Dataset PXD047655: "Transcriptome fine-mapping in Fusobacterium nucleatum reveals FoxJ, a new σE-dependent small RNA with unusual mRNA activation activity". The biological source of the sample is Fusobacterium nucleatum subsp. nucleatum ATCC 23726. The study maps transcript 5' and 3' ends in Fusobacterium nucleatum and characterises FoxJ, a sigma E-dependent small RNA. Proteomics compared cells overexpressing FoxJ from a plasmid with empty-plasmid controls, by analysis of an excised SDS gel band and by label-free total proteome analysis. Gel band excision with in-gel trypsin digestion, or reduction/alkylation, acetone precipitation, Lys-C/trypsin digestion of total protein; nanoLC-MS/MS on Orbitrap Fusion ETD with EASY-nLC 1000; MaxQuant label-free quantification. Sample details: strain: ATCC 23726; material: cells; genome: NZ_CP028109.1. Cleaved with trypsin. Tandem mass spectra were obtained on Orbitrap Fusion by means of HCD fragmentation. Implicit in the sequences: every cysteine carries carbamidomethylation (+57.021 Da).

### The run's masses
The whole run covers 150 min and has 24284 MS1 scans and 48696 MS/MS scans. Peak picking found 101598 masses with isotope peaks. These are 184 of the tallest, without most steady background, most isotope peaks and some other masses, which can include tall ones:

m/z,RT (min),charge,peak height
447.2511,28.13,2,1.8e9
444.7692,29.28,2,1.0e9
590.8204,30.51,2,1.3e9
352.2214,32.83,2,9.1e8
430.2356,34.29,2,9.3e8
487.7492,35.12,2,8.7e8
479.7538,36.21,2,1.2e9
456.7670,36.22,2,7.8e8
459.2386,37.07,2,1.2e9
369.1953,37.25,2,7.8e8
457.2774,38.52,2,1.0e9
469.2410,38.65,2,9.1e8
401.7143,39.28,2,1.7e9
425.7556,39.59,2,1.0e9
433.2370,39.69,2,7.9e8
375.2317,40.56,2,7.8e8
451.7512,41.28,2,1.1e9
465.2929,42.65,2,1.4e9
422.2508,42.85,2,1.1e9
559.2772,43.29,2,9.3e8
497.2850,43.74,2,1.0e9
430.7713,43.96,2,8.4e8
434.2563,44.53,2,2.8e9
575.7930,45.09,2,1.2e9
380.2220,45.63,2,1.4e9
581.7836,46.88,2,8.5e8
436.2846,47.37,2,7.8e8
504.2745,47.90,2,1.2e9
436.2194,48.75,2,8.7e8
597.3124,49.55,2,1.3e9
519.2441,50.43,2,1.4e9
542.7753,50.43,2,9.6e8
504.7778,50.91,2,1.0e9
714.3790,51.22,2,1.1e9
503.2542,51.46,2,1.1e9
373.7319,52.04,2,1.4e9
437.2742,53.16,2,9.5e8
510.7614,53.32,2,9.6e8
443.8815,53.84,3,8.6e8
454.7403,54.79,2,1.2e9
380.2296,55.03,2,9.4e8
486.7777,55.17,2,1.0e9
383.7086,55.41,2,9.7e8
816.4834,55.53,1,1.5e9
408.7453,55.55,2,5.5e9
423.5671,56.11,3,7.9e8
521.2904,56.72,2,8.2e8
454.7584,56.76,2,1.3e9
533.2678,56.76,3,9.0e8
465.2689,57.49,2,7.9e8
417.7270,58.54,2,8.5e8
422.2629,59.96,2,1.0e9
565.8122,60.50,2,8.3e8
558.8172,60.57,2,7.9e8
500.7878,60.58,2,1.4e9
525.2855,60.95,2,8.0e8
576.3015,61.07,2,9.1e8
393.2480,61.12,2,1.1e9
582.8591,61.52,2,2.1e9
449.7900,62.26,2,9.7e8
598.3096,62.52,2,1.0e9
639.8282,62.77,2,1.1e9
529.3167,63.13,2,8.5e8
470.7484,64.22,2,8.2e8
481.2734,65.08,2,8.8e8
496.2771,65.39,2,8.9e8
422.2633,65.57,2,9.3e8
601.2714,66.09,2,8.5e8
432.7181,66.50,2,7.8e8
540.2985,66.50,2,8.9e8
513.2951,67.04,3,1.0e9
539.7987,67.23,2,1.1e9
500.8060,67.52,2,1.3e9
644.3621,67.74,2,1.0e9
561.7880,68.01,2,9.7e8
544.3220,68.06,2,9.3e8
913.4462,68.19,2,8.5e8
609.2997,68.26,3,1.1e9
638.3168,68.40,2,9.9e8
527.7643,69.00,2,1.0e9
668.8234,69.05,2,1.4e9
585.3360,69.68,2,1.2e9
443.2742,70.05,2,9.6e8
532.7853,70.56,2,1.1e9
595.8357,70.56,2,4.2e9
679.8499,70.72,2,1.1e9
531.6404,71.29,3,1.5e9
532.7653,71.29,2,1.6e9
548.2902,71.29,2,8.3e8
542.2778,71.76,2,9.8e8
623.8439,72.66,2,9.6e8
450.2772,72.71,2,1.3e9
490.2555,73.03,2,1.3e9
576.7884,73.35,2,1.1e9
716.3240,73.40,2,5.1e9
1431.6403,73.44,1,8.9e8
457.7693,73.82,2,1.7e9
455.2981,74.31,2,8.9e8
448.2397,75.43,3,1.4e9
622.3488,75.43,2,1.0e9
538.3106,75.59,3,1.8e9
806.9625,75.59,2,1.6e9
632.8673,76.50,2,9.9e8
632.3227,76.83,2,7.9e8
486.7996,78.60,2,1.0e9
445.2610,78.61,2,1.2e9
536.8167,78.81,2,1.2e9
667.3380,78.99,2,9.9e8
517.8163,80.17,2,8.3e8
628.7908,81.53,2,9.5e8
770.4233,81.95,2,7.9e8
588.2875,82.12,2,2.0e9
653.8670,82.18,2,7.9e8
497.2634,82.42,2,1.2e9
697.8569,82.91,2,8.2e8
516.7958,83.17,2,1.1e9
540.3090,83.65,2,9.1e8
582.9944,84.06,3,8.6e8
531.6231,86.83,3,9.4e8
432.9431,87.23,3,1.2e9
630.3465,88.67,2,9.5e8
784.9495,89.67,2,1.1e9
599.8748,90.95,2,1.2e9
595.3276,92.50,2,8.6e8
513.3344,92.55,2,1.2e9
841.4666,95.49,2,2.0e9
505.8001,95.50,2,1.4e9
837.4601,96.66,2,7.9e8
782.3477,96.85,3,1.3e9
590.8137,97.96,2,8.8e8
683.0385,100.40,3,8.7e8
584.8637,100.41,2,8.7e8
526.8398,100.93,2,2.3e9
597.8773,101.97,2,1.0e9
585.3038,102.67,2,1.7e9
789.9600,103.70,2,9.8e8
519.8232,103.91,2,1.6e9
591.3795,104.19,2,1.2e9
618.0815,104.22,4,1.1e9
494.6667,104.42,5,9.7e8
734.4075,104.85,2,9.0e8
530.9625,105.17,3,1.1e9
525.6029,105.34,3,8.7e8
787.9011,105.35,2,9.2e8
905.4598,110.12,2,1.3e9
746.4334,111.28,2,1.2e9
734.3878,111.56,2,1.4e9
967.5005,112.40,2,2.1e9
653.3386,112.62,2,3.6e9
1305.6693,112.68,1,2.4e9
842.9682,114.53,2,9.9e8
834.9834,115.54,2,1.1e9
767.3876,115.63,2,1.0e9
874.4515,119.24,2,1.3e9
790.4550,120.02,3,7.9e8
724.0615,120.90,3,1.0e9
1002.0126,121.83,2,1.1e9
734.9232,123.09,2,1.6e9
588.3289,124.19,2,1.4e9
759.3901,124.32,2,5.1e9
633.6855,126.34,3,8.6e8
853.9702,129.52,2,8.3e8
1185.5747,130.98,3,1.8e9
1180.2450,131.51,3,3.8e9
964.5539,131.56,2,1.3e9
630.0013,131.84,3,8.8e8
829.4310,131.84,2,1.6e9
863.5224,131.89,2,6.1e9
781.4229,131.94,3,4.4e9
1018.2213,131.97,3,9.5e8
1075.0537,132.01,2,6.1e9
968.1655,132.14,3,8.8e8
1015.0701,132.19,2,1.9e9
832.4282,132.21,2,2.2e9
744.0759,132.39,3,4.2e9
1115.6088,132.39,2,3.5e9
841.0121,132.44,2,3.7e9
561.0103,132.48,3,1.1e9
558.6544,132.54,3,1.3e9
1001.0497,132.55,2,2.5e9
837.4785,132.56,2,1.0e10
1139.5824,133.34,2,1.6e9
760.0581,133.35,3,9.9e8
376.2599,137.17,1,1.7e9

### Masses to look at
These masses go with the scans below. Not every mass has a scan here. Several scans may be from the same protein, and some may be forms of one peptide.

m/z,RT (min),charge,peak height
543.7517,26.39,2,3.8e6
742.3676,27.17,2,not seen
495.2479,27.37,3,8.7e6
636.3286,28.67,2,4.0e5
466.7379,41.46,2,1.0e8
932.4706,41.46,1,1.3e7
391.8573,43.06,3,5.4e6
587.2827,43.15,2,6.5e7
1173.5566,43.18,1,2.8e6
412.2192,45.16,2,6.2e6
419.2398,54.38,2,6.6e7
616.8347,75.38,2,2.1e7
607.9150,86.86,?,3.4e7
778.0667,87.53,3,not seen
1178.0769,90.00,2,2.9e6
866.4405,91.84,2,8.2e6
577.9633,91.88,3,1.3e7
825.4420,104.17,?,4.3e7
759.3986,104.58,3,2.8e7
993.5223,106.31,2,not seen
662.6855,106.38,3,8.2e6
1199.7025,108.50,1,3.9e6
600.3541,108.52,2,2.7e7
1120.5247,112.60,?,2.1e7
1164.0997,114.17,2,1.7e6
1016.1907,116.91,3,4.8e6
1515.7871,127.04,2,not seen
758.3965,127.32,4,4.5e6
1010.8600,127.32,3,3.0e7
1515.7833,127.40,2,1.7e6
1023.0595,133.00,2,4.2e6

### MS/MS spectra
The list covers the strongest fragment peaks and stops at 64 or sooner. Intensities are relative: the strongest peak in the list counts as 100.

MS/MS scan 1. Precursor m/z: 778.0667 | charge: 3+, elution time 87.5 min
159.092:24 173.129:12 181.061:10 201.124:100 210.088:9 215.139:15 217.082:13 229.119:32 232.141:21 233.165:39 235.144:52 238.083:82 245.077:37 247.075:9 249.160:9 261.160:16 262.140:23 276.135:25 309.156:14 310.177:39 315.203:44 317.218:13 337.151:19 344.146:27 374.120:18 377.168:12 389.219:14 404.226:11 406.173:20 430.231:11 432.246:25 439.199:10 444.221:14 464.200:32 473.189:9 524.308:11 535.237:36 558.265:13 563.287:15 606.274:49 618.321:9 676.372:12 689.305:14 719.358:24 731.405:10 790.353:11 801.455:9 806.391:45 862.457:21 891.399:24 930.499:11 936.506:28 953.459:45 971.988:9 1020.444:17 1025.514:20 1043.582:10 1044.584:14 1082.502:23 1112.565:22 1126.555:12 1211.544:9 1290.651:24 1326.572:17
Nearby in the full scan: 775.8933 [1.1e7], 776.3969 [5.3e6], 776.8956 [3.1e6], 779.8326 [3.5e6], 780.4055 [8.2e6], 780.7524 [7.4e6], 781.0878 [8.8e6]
Fragment ions: 310.177 is y2 +YK; 524.308 is y4 +TI; 936.506 is y8; 971.988 is y16²⁺; 261.160 is b2 +IF; 389.219 is b3 +Q; 233.165 is a2
Ranked matches:
#1 IFQYLLDNHNHPTVDTIYK as its M+1 isotope [55%]
#2 none of these [45%]

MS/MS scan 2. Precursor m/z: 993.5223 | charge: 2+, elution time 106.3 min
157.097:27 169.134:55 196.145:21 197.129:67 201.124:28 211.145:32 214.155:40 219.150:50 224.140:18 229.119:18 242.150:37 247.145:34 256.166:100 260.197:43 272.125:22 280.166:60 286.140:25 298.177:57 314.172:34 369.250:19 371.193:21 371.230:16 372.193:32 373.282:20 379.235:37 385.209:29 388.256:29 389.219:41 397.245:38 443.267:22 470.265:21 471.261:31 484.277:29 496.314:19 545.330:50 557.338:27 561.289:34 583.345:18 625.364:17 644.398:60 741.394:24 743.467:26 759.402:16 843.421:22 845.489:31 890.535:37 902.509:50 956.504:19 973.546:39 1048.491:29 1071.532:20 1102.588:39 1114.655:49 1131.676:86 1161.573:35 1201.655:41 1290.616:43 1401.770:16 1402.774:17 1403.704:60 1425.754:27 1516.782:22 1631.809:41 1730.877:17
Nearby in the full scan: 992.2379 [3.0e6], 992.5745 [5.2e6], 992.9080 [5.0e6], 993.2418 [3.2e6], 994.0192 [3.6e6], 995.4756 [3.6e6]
Fragment ions: 260.197 is y2 +LK; 561.289 is y5 +GDE; 1048.491 is y9; 1161.573 is y10 +L; 1290.616 is y11 +E; 1403.704 is y12 +L; 1516.782 is y13 +I; 1631.809 is y14 +D; 1730.877 is y15 +V; 157.097 is b2 +GV; 256.166 is b3 +V; 470.265 is b5 +VD; 583.345 is b6 +I; 1425.754 is b13; 371.230 is y3-H2O; 956.504 is y17-NH3²⁺; 314.172 is internal-VVD
Ranked matches:
#1 GVVVDILELSREN[Deamidated]GDELK [95%]

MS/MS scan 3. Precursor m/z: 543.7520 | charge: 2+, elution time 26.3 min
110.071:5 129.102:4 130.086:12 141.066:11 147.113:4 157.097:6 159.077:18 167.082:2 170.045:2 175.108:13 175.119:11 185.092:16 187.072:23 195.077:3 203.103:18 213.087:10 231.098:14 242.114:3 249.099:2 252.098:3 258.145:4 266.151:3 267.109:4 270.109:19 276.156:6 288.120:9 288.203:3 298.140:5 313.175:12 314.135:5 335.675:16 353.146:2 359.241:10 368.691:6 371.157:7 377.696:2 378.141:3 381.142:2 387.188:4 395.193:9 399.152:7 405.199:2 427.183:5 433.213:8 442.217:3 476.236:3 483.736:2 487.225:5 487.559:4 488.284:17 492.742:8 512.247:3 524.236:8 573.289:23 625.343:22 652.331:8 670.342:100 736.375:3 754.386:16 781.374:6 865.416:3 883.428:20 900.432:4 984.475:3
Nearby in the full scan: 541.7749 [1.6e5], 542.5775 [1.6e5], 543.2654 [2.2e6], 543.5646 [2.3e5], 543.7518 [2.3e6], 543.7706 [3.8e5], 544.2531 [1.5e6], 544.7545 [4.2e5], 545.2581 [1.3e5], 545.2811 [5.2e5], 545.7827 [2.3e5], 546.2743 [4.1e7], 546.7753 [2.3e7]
Fragment ions: 147.113 is y1 +K; 276.156 is y2 +E; 405.199 is y3 +E; 476.236 is y4 +A; 573.289 is y5 +P; 670.342 is y6 +P; 335.675 is y6²⁺; 900.432 is y8 +TE; 187.072 is b2 +GE; 288.120 is b3 +T; 129.102 is y1-H2O; 130.086 is y1-NH3; 258.145 is y2-H2O; 387.188 is y3-H2O; 652.331 is y6-H2O; 781.374 is y7-H2O; 270.109 is b3-H2O; 399.152 is b4-H2O; 159.077 is a2; 213.087 is internal-ET-H2O; 231.098 is internal-ET; 266.151 is internal-PPA; 298.140 is internal-PAE; 395.193 is internal-EPPA; 427.183 is internal-PAEE; 524.236 is internal-PPAEE
Ranked matches:
#1 GETEPPAEEK [99%]
Looks chimeric with: TTEEHEALR (2+), giving 175.119 is y1; 203.103 is b2; 288.203 is y2; 359.241 is y3; 488.284 is y4; 625.343 is y5; 754.386 is y6; 883.428 is y7; 984.475 is y8

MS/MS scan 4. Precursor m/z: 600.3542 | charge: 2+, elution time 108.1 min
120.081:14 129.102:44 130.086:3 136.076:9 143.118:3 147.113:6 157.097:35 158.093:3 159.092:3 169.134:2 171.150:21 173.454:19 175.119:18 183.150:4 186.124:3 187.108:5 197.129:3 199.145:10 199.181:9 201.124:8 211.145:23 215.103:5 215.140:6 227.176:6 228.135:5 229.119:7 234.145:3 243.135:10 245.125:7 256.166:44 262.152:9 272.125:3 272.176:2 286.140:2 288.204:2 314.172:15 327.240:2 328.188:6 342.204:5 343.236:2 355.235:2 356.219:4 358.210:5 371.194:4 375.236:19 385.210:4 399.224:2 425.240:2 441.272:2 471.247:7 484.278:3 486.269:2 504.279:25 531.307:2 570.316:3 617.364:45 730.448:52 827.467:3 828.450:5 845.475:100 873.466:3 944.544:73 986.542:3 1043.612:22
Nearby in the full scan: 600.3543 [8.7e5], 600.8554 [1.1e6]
Compared with scan 2, the neutral mass is about 786.34 Da lighter. Shared peaks include scan 2's b2 and b3. Shifted by that mass: scan 2's y9 to 262.152 (y2 here), y10 to 375.236 (y3 here), y11 to 504.279 (y4 here), y12 to 617.364 (y5 here), y13 to 730.448 (y6 here).
Fragment ions: 175.119 is y1 +R; 262.152 is y2 +S; 375.236 is y3 +L; 504.279 is y4 +E; 617.364 is y5 +L; 730.448 is y6 +I; 845.475 is y7 +D; 944.544 is y8 +V; 1043.612 is y9 +V; 157.097 is b2 +GV; 256.166 is b3 +V; 355.235 is b4 +V; 158.093 is y1-NH3; 245.125 is y2-NH3; 358.210 is y3-NH3; 486.269 is y4-H2O; 827.467 is y7-H2O; 828.450 is y7-NH3; 129.102 is a2; 327.240 is a4; 171.150 is internal-VV-CO; 187.108 is internal-VD-CO; 199.145 is internal-VV; 199.181 is internal-IL-CO; 201.124 is internal-LS; 215.103 is internal-VD; 215.140 is internal-LE-CO; 227.176 is internal-IL; 229.119 is internal-DI; 243.135 is internal-LE; 314.172 is internal-VVD; 328.188 is internal-VDI; 342.204 is internal-DIL; 356.219 is internal-ILE; 441.272 is internal-VDIL; 471.247 is internal-DILE
Ranked matches:
#1 GVVVDILELSR [99%]

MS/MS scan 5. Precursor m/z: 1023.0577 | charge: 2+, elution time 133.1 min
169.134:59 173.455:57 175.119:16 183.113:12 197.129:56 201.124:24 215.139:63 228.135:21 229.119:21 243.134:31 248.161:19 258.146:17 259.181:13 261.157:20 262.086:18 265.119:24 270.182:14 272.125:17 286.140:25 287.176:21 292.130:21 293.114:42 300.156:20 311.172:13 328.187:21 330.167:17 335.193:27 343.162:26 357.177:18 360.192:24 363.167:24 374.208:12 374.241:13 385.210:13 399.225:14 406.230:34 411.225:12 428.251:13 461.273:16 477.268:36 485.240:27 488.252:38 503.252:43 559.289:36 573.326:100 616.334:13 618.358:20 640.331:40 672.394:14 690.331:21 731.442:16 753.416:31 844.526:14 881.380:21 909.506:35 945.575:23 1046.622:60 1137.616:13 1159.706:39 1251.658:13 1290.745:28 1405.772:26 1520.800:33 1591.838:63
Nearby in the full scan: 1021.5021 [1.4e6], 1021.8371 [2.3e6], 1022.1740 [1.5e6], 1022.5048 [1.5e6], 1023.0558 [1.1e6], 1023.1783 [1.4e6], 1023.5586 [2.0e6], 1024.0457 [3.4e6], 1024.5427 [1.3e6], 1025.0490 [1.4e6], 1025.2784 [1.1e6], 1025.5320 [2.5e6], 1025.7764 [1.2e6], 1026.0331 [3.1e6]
Fragment ions: 573.326 is y5; 672.394 is y6 +V; 293.114 is b2 +YE; 258.146 is y2-H2O; 265.119 is a2
Ranked matches:
#1 YEVDLAELIVDIVPSIEK [60%]
#2 none of these [40%]
Looks chimeric with: VANGIADDMLTTIISAVSVR (2+), giving 175.119 is y1; 618.358 is y6; 731.442 is y7; 844.526 is y8; 945.575 is y9; 1046.622 is y10; 1159.706 is y11; 1290.745 is y12; 1405.772 is y13; 1520.800 is y14; 1591.838 is y15

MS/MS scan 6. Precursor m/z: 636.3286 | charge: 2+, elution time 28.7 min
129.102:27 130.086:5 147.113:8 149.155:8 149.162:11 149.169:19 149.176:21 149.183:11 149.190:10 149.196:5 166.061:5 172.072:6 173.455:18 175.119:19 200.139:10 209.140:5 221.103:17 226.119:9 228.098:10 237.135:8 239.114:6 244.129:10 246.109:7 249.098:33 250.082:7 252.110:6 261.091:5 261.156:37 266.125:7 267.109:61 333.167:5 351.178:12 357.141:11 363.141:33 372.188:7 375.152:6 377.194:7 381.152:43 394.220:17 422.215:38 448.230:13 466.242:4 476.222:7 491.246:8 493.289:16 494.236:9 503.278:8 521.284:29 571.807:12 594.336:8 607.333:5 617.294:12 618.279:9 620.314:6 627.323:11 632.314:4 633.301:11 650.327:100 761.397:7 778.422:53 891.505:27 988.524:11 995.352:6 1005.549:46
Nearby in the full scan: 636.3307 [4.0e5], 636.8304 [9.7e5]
Fragment ions: 175.119 is y1 +R; 466.242 is y3 +YQ; 650.327 is y5 +PS; 778.422 is y6 +K; 891.505 is y7 +I; 1005.549 is y8 +N; 503.278 is y8²⁺; 571.807 is y9²⁺ +H; 267.109 is b2 +EH; 381.152 is b3 +N; 494.236 is b4 +I; 448.230 is y3-H2O; 632.314 is y5-H2O; 633.301 is y5-NH3; 761.397 is y6-NH3; 988.524 is y8-NH3; 249.098 is b2-H2O; 363.141 is b3-H2O; 476.222 is b4-H2O; 239.114 is a2; 627.323 is p-H2O²⁺; 252.110 is internal-HN; 493.289 is internal-HNIK
Ranked matches:
#1 EHNIKPSYQR [99%]

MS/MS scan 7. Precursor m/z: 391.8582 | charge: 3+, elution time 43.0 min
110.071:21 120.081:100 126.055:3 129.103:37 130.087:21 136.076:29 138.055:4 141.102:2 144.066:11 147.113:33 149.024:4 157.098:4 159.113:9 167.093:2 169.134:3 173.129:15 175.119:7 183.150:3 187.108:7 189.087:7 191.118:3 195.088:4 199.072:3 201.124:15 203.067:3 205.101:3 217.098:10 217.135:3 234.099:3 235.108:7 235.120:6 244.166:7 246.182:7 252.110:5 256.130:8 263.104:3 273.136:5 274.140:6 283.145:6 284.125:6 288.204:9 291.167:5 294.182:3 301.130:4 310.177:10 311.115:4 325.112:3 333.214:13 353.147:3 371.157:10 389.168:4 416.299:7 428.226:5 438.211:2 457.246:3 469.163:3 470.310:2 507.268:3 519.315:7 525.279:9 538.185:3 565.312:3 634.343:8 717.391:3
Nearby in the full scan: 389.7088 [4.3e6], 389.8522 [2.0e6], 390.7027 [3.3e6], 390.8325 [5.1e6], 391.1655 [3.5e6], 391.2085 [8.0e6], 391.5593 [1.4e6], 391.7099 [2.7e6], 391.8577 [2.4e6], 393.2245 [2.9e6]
Fragment ions: 147.113 is y1 +K; 291.167 is y3 +GS; 428.226 is y4 +H; 525.279 is y5 +P; 129.103 is y1-H2O; 130.087 is y1-NH3; 274.140 is y3-NH3; 507.268 is y5-H2O; 199.072 is b2-H2O; 189.087 is a2; 110.071 is Imm-H
Ranked matches:
#1 DTSLTMPHGSK [90%]

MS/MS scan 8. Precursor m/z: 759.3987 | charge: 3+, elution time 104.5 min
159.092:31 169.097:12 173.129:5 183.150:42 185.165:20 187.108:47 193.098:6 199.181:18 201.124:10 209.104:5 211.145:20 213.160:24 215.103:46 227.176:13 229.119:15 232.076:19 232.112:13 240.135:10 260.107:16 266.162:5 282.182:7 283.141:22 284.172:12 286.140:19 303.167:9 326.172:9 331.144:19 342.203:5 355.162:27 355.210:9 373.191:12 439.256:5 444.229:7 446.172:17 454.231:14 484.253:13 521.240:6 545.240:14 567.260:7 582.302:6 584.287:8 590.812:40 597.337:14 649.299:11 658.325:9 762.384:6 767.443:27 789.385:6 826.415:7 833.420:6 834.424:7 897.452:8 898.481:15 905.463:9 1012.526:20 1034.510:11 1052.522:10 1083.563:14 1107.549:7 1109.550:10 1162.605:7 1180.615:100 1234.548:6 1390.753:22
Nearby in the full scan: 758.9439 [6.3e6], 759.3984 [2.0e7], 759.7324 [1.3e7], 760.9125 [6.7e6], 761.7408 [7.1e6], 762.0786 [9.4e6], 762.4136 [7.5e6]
Fragment ions: 284.172 is y2 +HK; 355.210 is y3 +A; 484.253 is y4 +E; 597.337 is y5 +I; 767.443 is y7 +GL; 898.481 is y8 +M; 1012.526 is y9 +N; 1083.563 is y10 +A; 1180.615 is y11 +P; 590.812 is y11²⁺; 1390.753 is y13 +PI; 215.103 is b2 +DV; 286.140 is b3 +A; 446.172 is b4 +C; 545.240 is b5 +V; 658.325 is b6 +I; 266.162 is y2-H2O; 1162.605 is y11-H2O; 582.302 is y11-NH3²⁺; 187.108 is a2; 169.097 is internal-PA; 183.150 is internal-PI-CO; 185.165 is internal-VI-CO; 199.181 is internal-LI-CO; 201.124 is internal-VE-CO; 209.104 is internal-AH; 211.145 is internal-PI; 213.160 is internal-VI; 227.176 is internal-LI; 229.119 is internal-VE; 232.076 is internal-AC; 232.112 is internal-CV-CO; 260.107 is internal-CV; 282.182 is internal-IPA; 283.141 is internal-PAN; 326.172 is internal-VEP; 331.144 is internal-VAC; 342.203 is internal-IVE; 373.191 is internal-CVI; 439.256 is internal-IVEP; 444.229 is internal-ACVI; 584.287 is internal-PANMGL
Ranked matches:
#1 DVACVIVEPIPANMGLIEAHK [99%]

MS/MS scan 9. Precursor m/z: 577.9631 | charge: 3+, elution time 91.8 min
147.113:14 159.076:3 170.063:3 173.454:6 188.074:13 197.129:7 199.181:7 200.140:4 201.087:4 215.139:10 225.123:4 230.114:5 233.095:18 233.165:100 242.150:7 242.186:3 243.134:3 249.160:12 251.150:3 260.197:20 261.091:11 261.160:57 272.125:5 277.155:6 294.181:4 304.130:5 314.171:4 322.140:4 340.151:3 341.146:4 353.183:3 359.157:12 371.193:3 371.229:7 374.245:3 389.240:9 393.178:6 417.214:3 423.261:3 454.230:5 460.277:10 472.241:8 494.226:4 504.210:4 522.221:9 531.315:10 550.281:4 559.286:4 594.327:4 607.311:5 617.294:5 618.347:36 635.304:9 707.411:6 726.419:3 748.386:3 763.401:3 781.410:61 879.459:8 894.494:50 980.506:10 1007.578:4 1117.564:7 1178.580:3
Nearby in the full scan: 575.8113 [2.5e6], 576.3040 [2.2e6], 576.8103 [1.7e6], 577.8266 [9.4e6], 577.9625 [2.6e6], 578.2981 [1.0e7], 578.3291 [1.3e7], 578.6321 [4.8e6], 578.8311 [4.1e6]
Fragment ions: 147.113 is y1 +K; 260.197 is y2 +L; 423.261 is y3 +Y; 594.327 is y5 +GN; 707.411 is y6 +I; 879.459 is y8 +GD; 980.506 is y9 +T; 1117.564 is y10 +H; 559.286 is y10²⁺; 261.091 is b2 +ME; 242.186 is y2-H2O; 550.281 is y10-H2O²⁺; 607.311 is y11-NH3²⁺; 233.095 is a2
Ranked matches:
#1 MELQLHTGDIGNYLK [99%]
Looks chimeric with: FLIYSAAELK (2+), giving 261.160 is b2; 374.245 is b3; 389.240 is y3; 460.277 is y4; 531.315 is y5; 618.347 is y6; 781.410 is y7; 894.494 is y8; 1007.578 is y9

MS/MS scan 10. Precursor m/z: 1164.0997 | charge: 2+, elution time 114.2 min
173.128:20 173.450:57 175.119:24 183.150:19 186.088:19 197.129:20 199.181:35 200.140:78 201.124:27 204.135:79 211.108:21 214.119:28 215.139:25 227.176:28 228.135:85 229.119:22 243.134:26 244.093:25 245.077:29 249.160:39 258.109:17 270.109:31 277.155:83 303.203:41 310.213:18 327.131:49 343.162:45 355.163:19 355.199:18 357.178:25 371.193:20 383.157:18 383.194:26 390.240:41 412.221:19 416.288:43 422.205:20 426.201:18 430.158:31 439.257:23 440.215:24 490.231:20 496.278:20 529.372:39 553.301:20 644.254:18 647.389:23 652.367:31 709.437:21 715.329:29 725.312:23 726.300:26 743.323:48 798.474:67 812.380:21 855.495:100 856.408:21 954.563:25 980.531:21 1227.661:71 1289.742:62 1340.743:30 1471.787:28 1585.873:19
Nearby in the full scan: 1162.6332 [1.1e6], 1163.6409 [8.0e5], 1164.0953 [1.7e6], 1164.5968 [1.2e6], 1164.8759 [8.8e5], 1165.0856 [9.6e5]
Fragment ions: 204.135 is y2 +GK; 303.203 is y3 +V; 416.288 is y4 +L; 529.372 is y5 +I; 798.474 is y8 +PGD; 855.495 is y9 +G; 954.563 is y10 +V; 1227.661 is y13 +GSE; 1340.743 is y14 +I; 1471.787 is y15 +M; 228.135 is b2 +NL; 343.162 is b3 +D; 644.254 is b6 +EN[Deamidated]G; 743.323 is b7 +V; 856.408 is b8 +I; 211.108 is b2-NH3; 725.312 is b7-H2O; 726.300 is b7-NH3; 200.140 is a2; 715.329 is a7; 199.181 is internal-IL-CO; 201.124 is internal-LD-CO; 227.176 is internal-IL; 229.119 is internal-LD; 245.077 is internal-DE; 270.109 is internal-PGD; 327.131 is internal-GPGD; 383.194 is internal-EVGP; 496.278 is internal-PGDIL
Ranked matches:
#1 NLDEN[Deamidated]GVIMIGSEVGPGDILVGK [95%]

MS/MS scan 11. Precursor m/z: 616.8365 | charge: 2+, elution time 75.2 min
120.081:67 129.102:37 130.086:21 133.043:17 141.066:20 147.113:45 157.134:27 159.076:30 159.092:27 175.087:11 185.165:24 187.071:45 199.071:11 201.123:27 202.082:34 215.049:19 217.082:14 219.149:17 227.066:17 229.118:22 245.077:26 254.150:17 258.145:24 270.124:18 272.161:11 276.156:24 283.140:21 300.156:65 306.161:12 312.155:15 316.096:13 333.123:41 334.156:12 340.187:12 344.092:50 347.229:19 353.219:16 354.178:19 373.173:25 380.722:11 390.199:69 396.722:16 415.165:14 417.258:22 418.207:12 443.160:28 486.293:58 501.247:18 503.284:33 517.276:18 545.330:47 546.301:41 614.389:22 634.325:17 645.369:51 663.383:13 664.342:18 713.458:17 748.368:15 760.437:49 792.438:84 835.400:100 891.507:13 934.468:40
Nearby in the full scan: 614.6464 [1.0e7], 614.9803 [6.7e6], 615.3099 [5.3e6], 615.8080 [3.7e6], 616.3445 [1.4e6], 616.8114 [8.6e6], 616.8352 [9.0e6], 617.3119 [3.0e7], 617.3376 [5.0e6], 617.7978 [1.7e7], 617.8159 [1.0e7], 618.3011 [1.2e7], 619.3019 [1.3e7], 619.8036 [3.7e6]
Fragment ions: 147.113 is y1 +K; 276.156 is y2 +E; 486.293 is y4 +PL; 614.389 is y5 +K; 713.458 is y6 +V; 187.071 is b2 +GE; 129.102 is y1-H2O; 130.086 is y1-NH3; 258.145 is y2-H2O; 159.076 is a2; 340.187 is internal-PLE; 120.081 is Imm-F; 159.092 is Imm-W
Ranked matches:
#1 GEFWVKPLEK [90%]
Looks chimeric with: ADLVSNMINEK (2+), giving 300.156 is b3; 390.199 is y3; 503.284 is y4; 634.325 is y5; 748.368 is y6; 835.400 is y7; 934.468 is y8

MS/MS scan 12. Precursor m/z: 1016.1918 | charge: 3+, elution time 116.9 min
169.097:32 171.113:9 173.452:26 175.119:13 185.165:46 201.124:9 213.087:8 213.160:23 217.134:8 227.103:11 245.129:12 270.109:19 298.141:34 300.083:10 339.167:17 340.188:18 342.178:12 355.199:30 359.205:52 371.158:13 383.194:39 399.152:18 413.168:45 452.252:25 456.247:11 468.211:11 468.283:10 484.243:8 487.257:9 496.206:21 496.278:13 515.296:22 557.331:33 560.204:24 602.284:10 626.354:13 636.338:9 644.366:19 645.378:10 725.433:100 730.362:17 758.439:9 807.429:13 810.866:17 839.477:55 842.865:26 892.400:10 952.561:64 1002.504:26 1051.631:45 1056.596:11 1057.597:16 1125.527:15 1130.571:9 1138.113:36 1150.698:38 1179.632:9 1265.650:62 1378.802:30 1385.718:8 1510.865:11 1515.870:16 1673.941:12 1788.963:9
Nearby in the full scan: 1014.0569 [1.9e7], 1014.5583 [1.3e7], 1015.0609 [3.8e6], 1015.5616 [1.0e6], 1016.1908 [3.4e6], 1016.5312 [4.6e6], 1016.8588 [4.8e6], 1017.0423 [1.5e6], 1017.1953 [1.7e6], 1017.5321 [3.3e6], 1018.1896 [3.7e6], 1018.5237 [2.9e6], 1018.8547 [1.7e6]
Fragment ions: 175.119 is y1 +R; 359.205 is y3 +PS; 515.296 is y5 +GV; 725.433 is y7 +PL; 839.477 is y8 +N; 952.561 is y9 +L; 1051.631 is y10 +V; 1150.698 is y11 +V; 1378.802 is y13 +LD; 1515.870 is y14 +H; 758.439 is y14²⁺; 1673.941 is y16 +GT; 1788.963 is y17 +D; 1138.113 is y21²⁺; 213.160 is b2 +VL; 342.178 is y3-NH3; 185.165 is a2; 169.097 is internal-PA; 171.113 is internal-LG; 217.134 is internal-PF-CO; 245.129 is internal-PF; 298.141 is internal-PAE; 413.168 is internal-PAED; 487.257 is internal-PFLE; 560.204 is internal-PAEDM[Oxidation]; 602.284 is internal-PFLED
Ranked matches:
#1 VLPAEDM[Oxidation]PFLEDGTHLDVVLNPLGVPSR [98%]

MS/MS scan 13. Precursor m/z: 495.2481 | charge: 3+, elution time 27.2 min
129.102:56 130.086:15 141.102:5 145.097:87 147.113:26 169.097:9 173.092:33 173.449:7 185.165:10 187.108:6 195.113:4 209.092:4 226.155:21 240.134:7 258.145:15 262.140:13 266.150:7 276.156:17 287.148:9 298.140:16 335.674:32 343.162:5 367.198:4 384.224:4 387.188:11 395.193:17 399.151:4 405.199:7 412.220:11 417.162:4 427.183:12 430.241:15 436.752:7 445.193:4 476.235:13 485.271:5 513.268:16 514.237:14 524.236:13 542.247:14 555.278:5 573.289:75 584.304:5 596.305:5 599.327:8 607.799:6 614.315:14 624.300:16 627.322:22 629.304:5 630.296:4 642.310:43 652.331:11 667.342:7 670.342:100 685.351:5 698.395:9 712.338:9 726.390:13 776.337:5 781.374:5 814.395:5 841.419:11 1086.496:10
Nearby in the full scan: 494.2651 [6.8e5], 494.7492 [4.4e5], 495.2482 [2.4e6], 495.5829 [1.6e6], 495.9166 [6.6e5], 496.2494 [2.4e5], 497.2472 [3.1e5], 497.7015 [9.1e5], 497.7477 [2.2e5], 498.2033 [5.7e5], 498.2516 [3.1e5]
Compared with scan 3, the neutral mass is about 397.23 Da heavier. The peaks in common include that scan's y1, y2, y3, y4, y5, y6 and y6²⁺. Moved by the same mass: that scan's b2 to 584.304 (b6 here), b3 to 685.351 (b7 here).
Fragment ions: 147.113 is y1 +K; 276.156 is y2 +E; 405.199 is y3 +E; 476.235 is y4 +A; 573.289 is y5 +P; 287.148 is y5²⁺; 670.342 is y6 +P; 335.674 is y6²⁺; 1086.496 is y10; 607.799 is y11²⁺ +K; 173.092 is b2 +TA; 584.304 is b6; 685.351 is b7 +T; 814.395 is b8 +E; 129.102 is y1-H2O; 130.086 is y1-NH3; 258.145 is y2-H2O; 387.188 is y3-H2O; 555.278 is y5-H2O; 652.331 is y6-H2O; 781.374 is y7-H2O; 667.342 is b7-H2O; 145.097 is a2; 141.102 is internal-AP-CO; 169.097 is internal-AP; 195.113 is internal-PP; 226.155 is internal-PK; 266.150 is internal-PPA; 298.140 is internal-PAE; 395.193 is internal-EPPA; 412.220 is internal-PKGE; 417.162 is internal-GETE; 427.183 is internal-PAEE; 513.268 is internal-PKGET; 524.236 is internal-PPAEE; 642.310 is internal-PKGETE
Ranked matches:
#1 TAPKGETEPPAEEK [99%]

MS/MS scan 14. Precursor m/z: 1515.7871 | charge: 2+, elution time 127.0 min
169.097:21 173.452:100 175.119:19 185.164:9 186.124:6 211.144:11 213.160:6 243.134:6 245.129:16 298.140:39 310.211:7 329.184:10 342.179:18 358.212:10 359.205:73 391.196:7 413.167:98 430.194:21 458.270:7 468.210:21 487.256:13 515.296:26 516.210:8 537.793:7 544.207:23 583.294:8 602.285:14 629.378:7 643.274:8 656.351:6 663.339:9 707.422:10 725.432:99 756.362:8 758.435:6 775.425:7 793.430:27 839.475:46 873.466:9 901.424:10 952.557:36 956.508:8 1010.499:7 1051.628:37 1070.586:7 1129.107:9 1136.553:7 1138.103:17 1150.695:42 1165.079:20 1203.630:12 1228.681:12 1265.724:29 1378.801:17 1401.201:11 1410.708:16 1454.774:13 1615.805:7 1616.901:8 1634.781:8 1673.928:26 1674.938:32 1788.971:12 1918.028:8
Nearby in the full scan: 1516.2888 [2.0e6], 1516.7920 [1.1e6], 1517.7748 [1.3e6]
Against scan 12, the neutral mass is about 15.99 Da lighter. The peaks in common include scan 12's y9, y10, y11, y13, y14²⁺, y16, y17 and y21²⁺.
Fragment ions: 175.119 is y1 +R; 359.205 is y3 +PS; 458.270 is y4 +V; 515.296 is y5 +G; 725.432 is y7 +PL; 839.475 is y8 +N; 952.557 is y9 +L; 1051.628 is y10 +V; 1150.695 is y11 +V; 1265.724 is y12 +D; 1378.801 is y13 +L; 758.435 is y14²⁺ +H; 1616.901 is y15 +T; 1673.928 is y16 +G; 1788.971 is y17 +D; 1138.103 is y21²⁺; 1203.630 is y22²⁺ +M; 213.160 is b2 +VL; 310.211 is b3 +P; 756.362 is b7; 245.129 is y2-NH3; 342.179 is y3-NH3; 707.422 is y7-H2O; 1129.107 is y21-H2O²⁺; 1401.201 is y26-NH3²⁺; 185.164 is a2; 169.097 is internal-PA; 211.144 is internal-LP; 243.134 is internal-LE; 298.140 is internal-PAE; 358.212 is internal-PFL; 413.167 is internal-PAED; 487.256 is internal-PFLE; 544.207 is internal-PAEDM; 602.285 is internal-PFLED; 1674.938 is y16 M+1
Ranked matches:
#1 VLPAEDMPFLEDGTHLDVVLNPLGVPSR [99%]

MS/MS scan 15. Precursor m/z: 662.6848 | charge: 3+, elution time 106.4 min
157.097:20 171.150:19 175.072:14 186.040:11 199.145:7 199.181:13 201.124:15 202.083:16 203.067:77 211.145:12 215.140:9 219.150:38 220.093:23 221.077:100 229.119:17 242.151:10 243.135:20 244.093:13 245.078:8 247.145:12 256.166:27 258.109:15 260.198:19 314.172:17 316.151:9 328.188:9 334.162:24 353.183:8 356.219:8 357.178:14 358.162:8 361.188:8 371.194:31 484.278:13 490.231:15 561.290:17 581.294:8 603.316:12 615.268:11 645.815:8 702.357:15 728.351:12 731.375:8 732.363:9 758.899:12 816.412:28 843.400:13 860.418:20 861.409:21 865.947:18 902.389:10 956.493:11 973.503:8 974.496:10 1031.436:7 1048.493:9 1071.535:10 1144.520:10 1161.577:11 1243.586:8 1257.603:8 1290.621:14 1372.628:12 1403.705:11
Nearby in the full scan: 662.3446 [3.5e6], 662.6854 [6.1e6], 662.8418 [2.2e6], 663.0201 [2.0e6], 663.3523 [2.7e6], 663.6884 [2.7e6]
Same neutral mass as scan 2, in a different charge state and at about the same time. The peaks in common include scan 2's b2, b3, y2, y5, y9, y10, y11 and y12.
Fragment ions: 260.198 is y2 +LK; 561.290 is y5 +GDE; 1048.493 is y9; 1161.577 is y10 +L; 581.294 is y10²⁺; 1290.621 is y11 +E; 645.815 is y11²⁺; 1403.705 is y12 +L; 702.357 is y12²⁺; 758.899 is y13²⁺ +I; 816.412 is y14²⁺ +D; 865.947 is y15²⁺ +V; 157.097 is b2 +GV; 256.166 is b3 +V; 956.493 is y17-NH3²⁺; 314.172 is internal-VVD; 328.188 is internal-VDI; 356.219 is internal-ILE; 358.162 is internal-DEL
Ranked matches:
#1 GVVVDILELSREN[Deamidated]GDELK [95%]

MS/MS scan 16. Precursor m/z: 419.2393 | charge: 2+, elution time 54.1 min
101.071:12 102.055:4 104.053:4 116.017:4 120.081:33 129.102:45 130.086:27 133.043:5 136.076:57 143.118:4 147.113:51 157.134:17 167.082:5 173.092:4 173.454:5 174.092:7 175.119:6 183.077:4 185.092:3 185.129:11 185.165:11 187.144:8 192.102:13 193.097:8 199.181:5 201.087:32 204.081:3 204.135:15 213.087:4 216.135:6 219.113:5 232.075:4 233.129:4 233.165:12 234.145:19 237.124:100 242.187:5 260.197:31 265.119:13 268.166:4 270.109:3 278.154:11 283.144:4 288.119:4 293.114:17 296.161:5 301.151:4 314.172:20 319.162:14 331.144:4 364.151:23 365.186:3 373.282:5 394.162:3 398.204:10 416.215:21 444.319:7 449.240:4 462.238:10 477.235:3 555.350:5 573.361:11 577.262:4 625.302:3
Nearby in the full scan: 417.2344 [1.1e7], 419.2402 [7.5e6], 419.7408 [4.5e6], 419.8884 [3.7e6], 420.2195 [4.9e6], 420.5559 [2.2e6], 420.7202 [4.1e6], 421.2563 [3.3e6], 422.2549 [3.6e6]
Fragment ions: 147.113 is y1 +K; 260.197 is y2 +I; 373.282 is y3 +I; 444.319 is y4 +A; 573.361 is y5 +E; 265.119 is b2 +TY; 394.162 is b3 +E; 129.102 is y1-H2O; 130.086 is y1-NH3; 242.187 is y2-H2O; 555.350 is y5-H2O; 237.124 is a2; 296.161 is internal-EAI-H2O; 314.172 is internal-EAI; 364.151 is internal-YEA; 477.235 is internal-YEAI; 102.055 is Imm-E; 136.076 is Imm-Y
Ranked matches:
#1 TYEAIIK [99%]

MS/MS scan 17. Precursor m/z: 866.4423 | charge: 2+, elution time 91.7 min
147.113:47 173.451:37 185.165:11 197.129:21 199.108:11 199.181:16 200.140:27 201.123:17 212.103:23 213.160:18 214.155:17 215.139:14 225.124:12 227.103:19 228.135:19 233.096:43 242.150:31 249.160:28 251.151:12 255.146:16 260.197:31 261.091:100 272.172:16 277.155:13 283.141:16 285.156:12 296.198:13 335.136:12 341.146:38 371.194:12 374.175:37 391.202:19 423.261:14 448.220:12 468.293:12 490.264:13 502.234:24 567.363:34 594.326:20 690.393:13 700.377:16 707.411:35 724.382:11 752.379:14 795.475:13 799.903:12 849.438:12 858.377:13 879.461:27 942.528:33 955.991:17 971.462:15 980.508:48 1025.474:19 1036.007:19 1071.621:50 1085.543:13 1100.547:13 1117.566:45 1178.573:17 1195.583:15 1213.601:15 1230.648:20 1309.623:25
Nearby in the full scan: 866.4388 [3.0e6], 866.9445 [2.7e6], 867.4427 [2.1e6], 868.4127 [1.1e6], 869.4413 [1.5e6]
The same neutral mass as scan 9, at another charge and at about the same time. Recurring here: scan 9's y1, y2, y3, y5, y6, y8, y9 and y10.
Fragment ions: 147.113 is y1 +K; 260.197 is y2 +L; 423.261 is y3 +Y; 594.326 is y5 +GN; 707.411 is y6 +I; 879.461 is y8 +GD; 980.508 is y9 +T; 1117.566 is y10 +H; 1230.648 is y11 +L; 261.091 is b2 +ME; 374.175 is b3 +L; 502.234 is b4 +Q; 752.379 is b6 +LH; 1025.474 is b9 +TGD; 1195.583 is b11 +IG; 1309.623 is b12 +N; 1100.547 is y10-NH3; 233.096 is a2; 724.382 is a6; 214.155 is internal-LQ-CO; 242.150 is internal-LQ; 249.160 is internal-YL-CO; 251.151 is internal-LH; 277.155 is internal-YL; 285.156 is internal-IGN; 335.136 is internal-GNY; 371.194 is internal-ELQ; 448.220 is internal-IGNY
Ranked matches:
#1 MELQLHTGDIGNYLK [99%]

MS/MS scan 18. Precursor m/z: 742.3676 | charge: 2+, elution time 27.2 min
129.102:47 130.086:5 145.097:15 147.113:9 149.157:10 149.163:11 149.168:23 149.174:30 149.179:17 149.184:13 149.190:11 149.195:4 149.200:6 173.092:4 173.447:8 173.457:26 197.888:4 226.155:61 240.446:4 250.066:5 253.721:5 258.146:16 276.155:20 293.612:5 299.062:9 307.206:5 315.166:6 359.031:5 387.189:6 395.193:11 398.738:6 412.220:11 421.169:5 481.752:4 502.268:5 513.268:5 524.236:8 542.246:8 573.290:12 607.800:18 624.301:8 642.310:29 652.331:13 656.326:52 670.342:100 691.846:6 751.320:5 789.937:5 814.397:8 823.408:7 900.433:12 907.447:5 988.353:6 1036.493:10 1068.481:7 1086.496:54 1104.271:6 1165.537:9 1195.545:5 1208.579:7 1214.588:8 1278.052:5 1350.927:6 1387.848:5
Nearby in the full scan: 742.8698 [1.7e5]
Same neutral mass as scan 13, in a different charge state and at about the same time. The peaks in common include scan 13's b2, b8, y1, y2, y5, y6, y10 and y11²⁺.
Fragment ions: 147.113 is y1 +K; 276.155 is y2 +E; 573.290 is y5 +PAE; 670.342 is y6 +P; 900.433 is y8 +TE; 1086.496 is y10 +GE; 1214.588 is y11 +K; 607.800 is y11²⁺; 656.326 is y12²⁺ +P; 691.846 is y13²⁺ +A; 173.092 is b2 +TA; 814.397 is b8; 1208.579 is b12; 129.102 is y1-H2O; 130.086 is y1-NH3; 258.146 is y2-H2O; 387.189 is y3-H2O; 652.331 is y6-H2O; 1068.481 is y10-H2O; 145.097 is a2; 226.155 is internal-PK; 315.166 is internal-KGE; 395.193 is internal-EPPA; 412.220 is internal-PKGE; 513.268 is internal-PKGET; 524.236 is internal-PPAEE; 642.310 is internal-PKGETE
Ranked matches:
#1 TAPKGETEPPAEEK [99%]

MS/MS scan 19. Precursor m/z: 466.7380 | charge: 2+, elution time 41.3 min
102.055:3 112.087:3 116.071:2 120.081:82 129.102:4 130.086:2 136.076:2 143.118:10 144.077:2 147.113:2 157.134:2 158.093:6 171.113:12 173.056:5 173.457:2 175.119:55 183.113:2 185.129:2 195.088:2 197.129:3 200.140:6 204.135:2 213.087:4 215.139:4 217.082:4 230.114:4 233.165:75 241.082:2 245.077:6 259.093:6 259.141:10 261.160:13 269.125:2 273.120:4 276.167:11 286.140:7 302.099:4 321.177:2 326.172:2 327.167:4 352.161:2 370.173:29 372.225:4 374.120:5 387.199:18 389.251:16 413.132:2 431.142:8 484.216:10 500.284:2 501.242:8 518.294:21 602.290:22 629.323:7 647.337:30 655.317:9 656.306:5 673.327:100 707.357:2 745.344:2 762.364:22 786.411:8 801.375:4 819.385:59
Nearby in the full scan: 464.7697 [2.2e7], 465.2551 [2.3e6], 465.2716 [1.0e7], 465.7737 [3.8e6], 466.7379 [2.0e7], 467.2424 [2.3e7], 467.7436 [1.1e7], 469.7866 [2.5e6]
Fragment ions: 175.119 is y1 +R; 276.167 is y2 +T; 389.251 is y3 +I; 518.294 is y4 +E; 647.337 is y5 +E; 762.364 is y6 +D; 819.385 is y7 +G; 171.113 is b2 +LG; 286.140 is b3 +D; 158.093 is y1-NH3; 259.141 is y2-NH3; 372.225 is y3-NH3; 500.284 is y4-H2O; 629.323 is y5-H2O; 745.344 is y6-NH3; 801.375 is y7-H2O; 143.118 is a2; 302.099 is internal-GDE; 374.120 is internal-DEE; 431.142 is internal-GDEE; 102.055 is Imm-E; 112.087 is Imm-R-NH3
Ranked matches:
#1 LGDEEITR [99%]
Looks chimeric with: FIATNPDR (2+), giving 261.160 is b2; 387.199 is y3; 501.242 is y4; 602.290 is y5; 673.327 is y6; 786.411 is y7

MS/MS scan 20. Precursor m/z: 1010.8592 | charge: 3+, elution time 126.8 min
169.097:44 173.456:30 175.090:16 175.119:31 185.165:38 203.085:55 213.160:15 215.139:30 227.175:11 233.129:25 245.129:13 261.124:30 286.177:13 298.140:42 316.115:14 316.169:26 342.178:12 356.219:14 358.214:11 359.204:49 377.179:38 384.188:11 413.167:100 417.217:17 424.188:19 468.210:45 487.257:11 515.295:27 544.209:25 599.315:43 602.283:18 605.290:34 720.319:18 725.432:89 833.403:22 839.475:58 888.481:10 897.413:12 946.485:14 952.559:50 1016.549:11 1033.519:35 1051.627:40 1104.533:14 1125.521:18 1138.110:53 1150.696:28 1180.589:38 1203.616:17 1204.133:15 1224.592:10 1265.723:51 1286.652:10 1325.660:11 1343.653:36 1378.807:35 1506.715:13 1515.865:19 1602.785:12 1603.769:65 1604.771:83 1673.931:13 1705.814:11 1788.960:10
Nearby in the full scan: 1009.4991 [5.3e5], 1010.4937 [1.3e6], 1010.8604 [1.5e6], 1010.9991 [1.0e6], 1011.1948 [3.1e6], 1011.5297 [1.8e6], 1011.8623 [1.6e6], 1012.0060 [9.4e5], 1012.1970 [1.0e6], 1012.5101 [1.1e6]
The same neutral mass as scan 14, in a different charge state and at about the same time. Recurring here: scan 14's y9, y10, y11, y12, y13, y16, y17 and y21²⁺.
Fragment ions: 175.119 is y1 +R; 359.204 is y3 +PS; 515.295 is y5 +GV; 725.432 is y7 +PL; 839.475 is y8 +N; 952.559 is y9 +L; 1051.627 is y10 +V; 1150.696 is y11 +V; 1265.723 is y12 +D; 1378.807 is y13 +L; 1515.865 is y14 +H; 1673.931 is y16 +GT; 1788.960 is y17 +D; 1138.110 is y21²⁺; 1325.660 is y24²⁺ +EDM; 213.160 is b2 +VL; 342.178 is y3-NH3; 1224.592 is b11-H2O; 185.165 is a2; 298.140 is internal-PAE; 316.115 is internal-AED; 358.214 is internal-PFL; 413.167 is internal-PAED; 487.257 is internal-PFLE; 544.209 is internal-PAEDM; 602.283 is internal-PFLED
Ranked matches:
#1 VLPAEDMPFLEDGTHLDVVLNPLGVPSR [99%]

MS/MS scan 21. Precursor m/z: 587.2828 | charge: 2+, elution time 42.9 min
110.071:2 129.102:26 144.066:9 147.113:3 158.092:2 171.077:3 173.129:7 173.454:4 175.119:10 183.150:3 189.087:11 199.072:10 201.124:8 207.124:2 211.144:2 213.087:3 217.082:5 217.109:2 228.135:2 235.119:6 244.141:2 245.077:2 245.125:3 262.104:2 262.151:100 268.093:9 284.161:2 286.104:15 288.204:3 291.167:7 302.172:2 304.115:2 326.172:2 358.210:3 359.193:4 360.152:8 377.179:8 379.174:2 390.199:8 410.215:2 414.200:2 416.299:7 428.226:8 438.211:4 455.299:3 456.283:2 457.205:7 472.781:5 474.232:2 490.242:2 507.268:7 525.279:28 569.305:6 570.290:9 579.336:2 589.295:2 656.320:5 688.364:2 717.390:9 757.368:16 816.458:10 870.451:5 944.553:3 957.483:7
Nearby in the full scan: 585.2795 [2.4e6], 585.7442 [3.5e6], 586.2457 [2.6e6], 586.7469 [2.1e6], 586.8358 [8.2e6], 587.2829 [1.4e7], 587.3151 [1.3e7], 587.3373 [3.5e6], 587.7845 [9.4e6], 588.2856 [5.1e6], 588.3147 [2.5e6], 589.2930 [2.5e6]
Same neutral mass as scan 7, at another charge and at about the same time. Shared peaks include scan 7's y1, y3, y4 and y5.
Fragment ions: 147.113 is y1 +K; 291.167 is y3 +GS; 428.226 is y4 +H; 525.279 is y5 +P; 656.320 is y6 +M; 757.368 is y7 +T; 870.451 is y8 +L; 957.483 is y9 +S; 217.082 is b2 +DT; 304.115 is b3 +S; 129.102 is y1-H2O; 410.215 is y4-H2O; 507.268 is y5-H2O; 199.072 is b2-H2O; 286.104 is b3-H2O; 189.087 is a2; 284.161 is internal-TSL-H2O; 302.172 is internal-TSL; 379.174 is internal-PHGS; 110.071 is Imm-H
Ranked matches:
#1 DTSLTMPHGSK [99%]
Looks chimeric with: DIKVEGDLRK (2+), giving 416.299 is y3; 456.283 is b4; 717.390 is y6; 816.458 is y7; 944.553 is y8

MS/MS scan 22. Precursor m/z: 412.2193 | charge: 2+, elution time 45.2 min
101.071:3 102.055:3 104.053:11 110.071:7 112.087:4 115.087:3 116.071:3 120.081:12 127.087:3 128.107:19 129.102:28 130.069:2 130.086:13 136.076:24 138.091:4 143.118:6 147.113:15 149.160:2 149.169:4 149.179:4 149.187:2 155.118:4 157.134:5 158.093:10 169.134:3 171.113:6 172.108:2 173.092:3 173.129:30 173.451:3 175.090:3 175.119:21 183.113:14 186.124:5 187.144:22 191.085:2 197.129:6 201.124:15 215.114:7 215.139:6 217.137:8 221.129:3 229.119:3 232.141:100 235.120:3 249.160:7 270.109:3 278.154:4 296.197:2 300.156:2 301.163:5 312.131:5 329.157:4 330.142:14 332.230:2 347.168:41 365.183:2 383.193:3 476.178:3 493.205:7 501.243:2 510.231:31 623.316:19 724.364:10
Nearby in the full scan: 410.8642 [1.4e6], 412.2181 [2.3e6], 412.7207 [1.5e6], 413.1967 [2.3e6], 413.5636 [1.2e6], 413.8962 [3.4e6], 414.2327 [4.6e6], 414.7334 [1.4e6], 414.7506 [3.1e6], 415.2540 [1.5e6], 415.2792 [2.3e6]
Fragment ions: 175.119 is y1 +R; 232.141 is y2 +G; 347.168 is y3 +D; 510.231 is y4 +Y; 623.316 is y5 +L; 724.364 is y6 +T; 201.124 is b2 +VT; 158.093 is y1-NH3; 215.114 is y2-NH3; 329.157 is y3-H2O; 330.142 is y3-NH3; 493.205 is y4-NH3; 183.113 is b2-H2O; 296.197 is b3-H2O; 173.129 is a2; 187.144 is internal-TL-CO; 197.129 is internal-TL-H2O; 215.139 is internal-TL; 112.087 is Imm-R-NH3; 136.076 is Imm-Y
Ranked matches:
#1 VTLYDGR [99%]

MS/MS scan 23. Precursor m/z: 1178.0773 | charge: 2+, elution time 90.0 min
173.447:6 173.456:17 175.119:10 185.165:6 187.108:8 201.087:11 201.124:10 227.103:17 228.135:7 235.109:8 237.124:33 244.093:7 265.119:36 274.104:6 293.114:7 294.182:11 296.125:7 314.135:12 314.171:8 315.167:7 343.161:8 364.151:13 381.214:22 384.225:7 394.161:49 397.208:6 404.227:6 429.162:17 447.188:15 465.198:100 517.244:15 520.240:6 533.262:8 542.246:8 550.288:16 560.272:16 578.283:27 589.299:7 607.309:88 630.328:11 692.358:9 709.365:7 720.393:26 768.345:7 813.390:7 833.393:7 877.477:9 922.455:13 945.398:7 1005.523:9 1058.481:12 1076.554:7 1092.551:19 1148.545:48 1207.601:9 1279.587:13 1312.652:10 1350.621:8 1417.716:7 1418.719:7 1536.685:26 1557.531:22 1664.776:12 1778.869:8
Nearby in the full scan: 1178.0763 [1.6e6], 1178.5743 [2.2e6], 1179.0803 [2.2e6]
Compared with scan 16, this peptide measures about 1517.68 Da heavier. Shared peaks include that scan's b2 and b3. Moved by the same mass: scan 16's y1 to 1664.776 (y15 here).
Fragment ions: 294.182 is y2 +FK; 381.214 is y3 +S; 607.309 is y5 +PE; 720.393 is y6 +L; 922.455 is y8 +SD; 1148.545 is y10 +PE; 1279.587 is y11 +M; 1350.621 is y12 +A; 1536.685 is y14 +GE; 1664.776 is y15 +K; 265.119 is b2 +TY; 394.161 is b3 +E; 465.198 is b4 +A; 578.283 is b5 +I; 1005.523 is b9; 1076.554 is b10 +A; 1207.601 is b11 +M; 589.299 is y5-H2O; 447.188 is b4-H2O; 560.272 is b5-H2O; 237.124 is a2; 550.288 is a5; 201.087 is internal-EA; 227.103 is internal-PE; 235.109 is internal-SF; 293.114 is internal-YE; 296.125 is internal-PES-H2O; 314.135 is internal-PES; 314.171 is internal-EAI; 315.167 is internal-KGE; 364.151 is internal-YEA; 429.162 is internal-PESD; 542.246 is internal-PESDL
Ranked matches:
#1 TYEAIIKGEAMPESDLPESFK [99%]

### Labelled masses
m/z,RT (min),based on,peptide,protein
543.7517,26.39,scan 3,GETEPPAEEK,rpoB
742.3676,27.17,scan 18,TAPKGETEPPAEEK,rpoB
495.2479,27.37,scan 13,TAPKGETEPPAEEK,rpoB
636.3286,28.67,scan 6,EHNIKPSYQR,fur
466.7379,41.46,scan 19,LGDEEITR,rpoB
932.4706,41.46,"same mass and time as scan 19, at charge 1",LGDEEITR,rpoB
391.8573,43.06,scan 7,DTSLTMPHGSK,rpoB
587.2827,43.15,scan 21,DTSLTMPHGSK,rpoB
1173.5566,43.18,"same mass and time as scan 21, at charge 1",DTSLTMPHGSK,rpoB
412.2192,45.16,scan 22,VTLYDGR,rpoB
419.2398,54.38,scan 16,TYEAIIK,rpoB
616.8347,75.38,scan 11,GEFWVKPLEK,Outer membrane autotransporter barrel domain protein (D5REK4)
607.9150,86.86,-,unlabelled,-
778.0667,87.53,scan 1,IFQYLLDNHNHPTVDTIYK as its M+1 isotope (uncertain),"fur, if the peptide is right"
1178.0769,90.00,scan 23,TYEAIIKGEAMPESDLPESFK,rpoB
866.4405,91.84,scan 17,MELQLHTGDIGNYLK,fur
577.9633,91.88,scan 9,MELQLHTGDIGNYLK,fur
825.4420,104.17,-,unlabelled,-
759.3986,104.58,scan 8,DVACVIVEPIPANMGLIEAHK,a variant or close relative of hemL
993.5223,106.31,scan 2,GVVVDILELSREN[Deamidated]GDELK,rpoB
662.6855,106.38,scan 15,GVVVDILELSREN[Deamidated]GDELK,rpoB
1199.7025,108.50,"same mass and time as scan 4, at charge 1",GVVVDILELSR,rpoB
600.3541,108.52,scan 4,GVVVDILELSR,rpoB
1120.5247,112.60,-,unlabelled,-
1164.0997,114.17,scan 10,NLDEN[Deamidated]GVIMIGSEVGPGDILVGK,rpoB
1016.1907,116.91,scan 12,VLPAEDM[Oxidation]PFLEDGTHLDVVLNPLGVPSR,rpoB
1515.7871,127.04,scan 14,VLPAEDMPFLEDGTHLDVVLNPLGVPSR,rpoB
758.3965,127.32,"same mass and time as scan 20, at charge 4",VLPAEDMPFLEDGTHLDVVLNPLGVPSR,rpoB
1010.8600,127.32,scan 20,VLPAEDMPFLEDGTHLDVVLNPLGVPSR,rpoB
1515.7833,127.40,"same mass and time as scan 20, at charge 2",VLPAEDMPFLEDGTHLDVVLNPLGVPSR,rpoB
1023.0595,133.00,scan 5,YEVDLAELIVDIVPSIEK (uncertain),"hemL, if the peptide is right"

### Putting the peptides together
- Scans 2, 3, 4, 7, 10, 12, 13, 14, 15, 16, 18, 19, 20, 21, 22 and 23: 11 peptides of DNA-directed RNA polymerase subunit beta (rpoB, Q8RHI6). These scans cover residues 796-803, 815-851, 866-894, 930-957, 1009-1015 and 1103-1123 of its 1184 residues.
- Scans 6, 9 and 17: 2 peptides of Transcriptional regulator, Fur family (fur, D5RF72). These scans cover residues 1-25 of its 142 residues. Scan 1 may belong here too.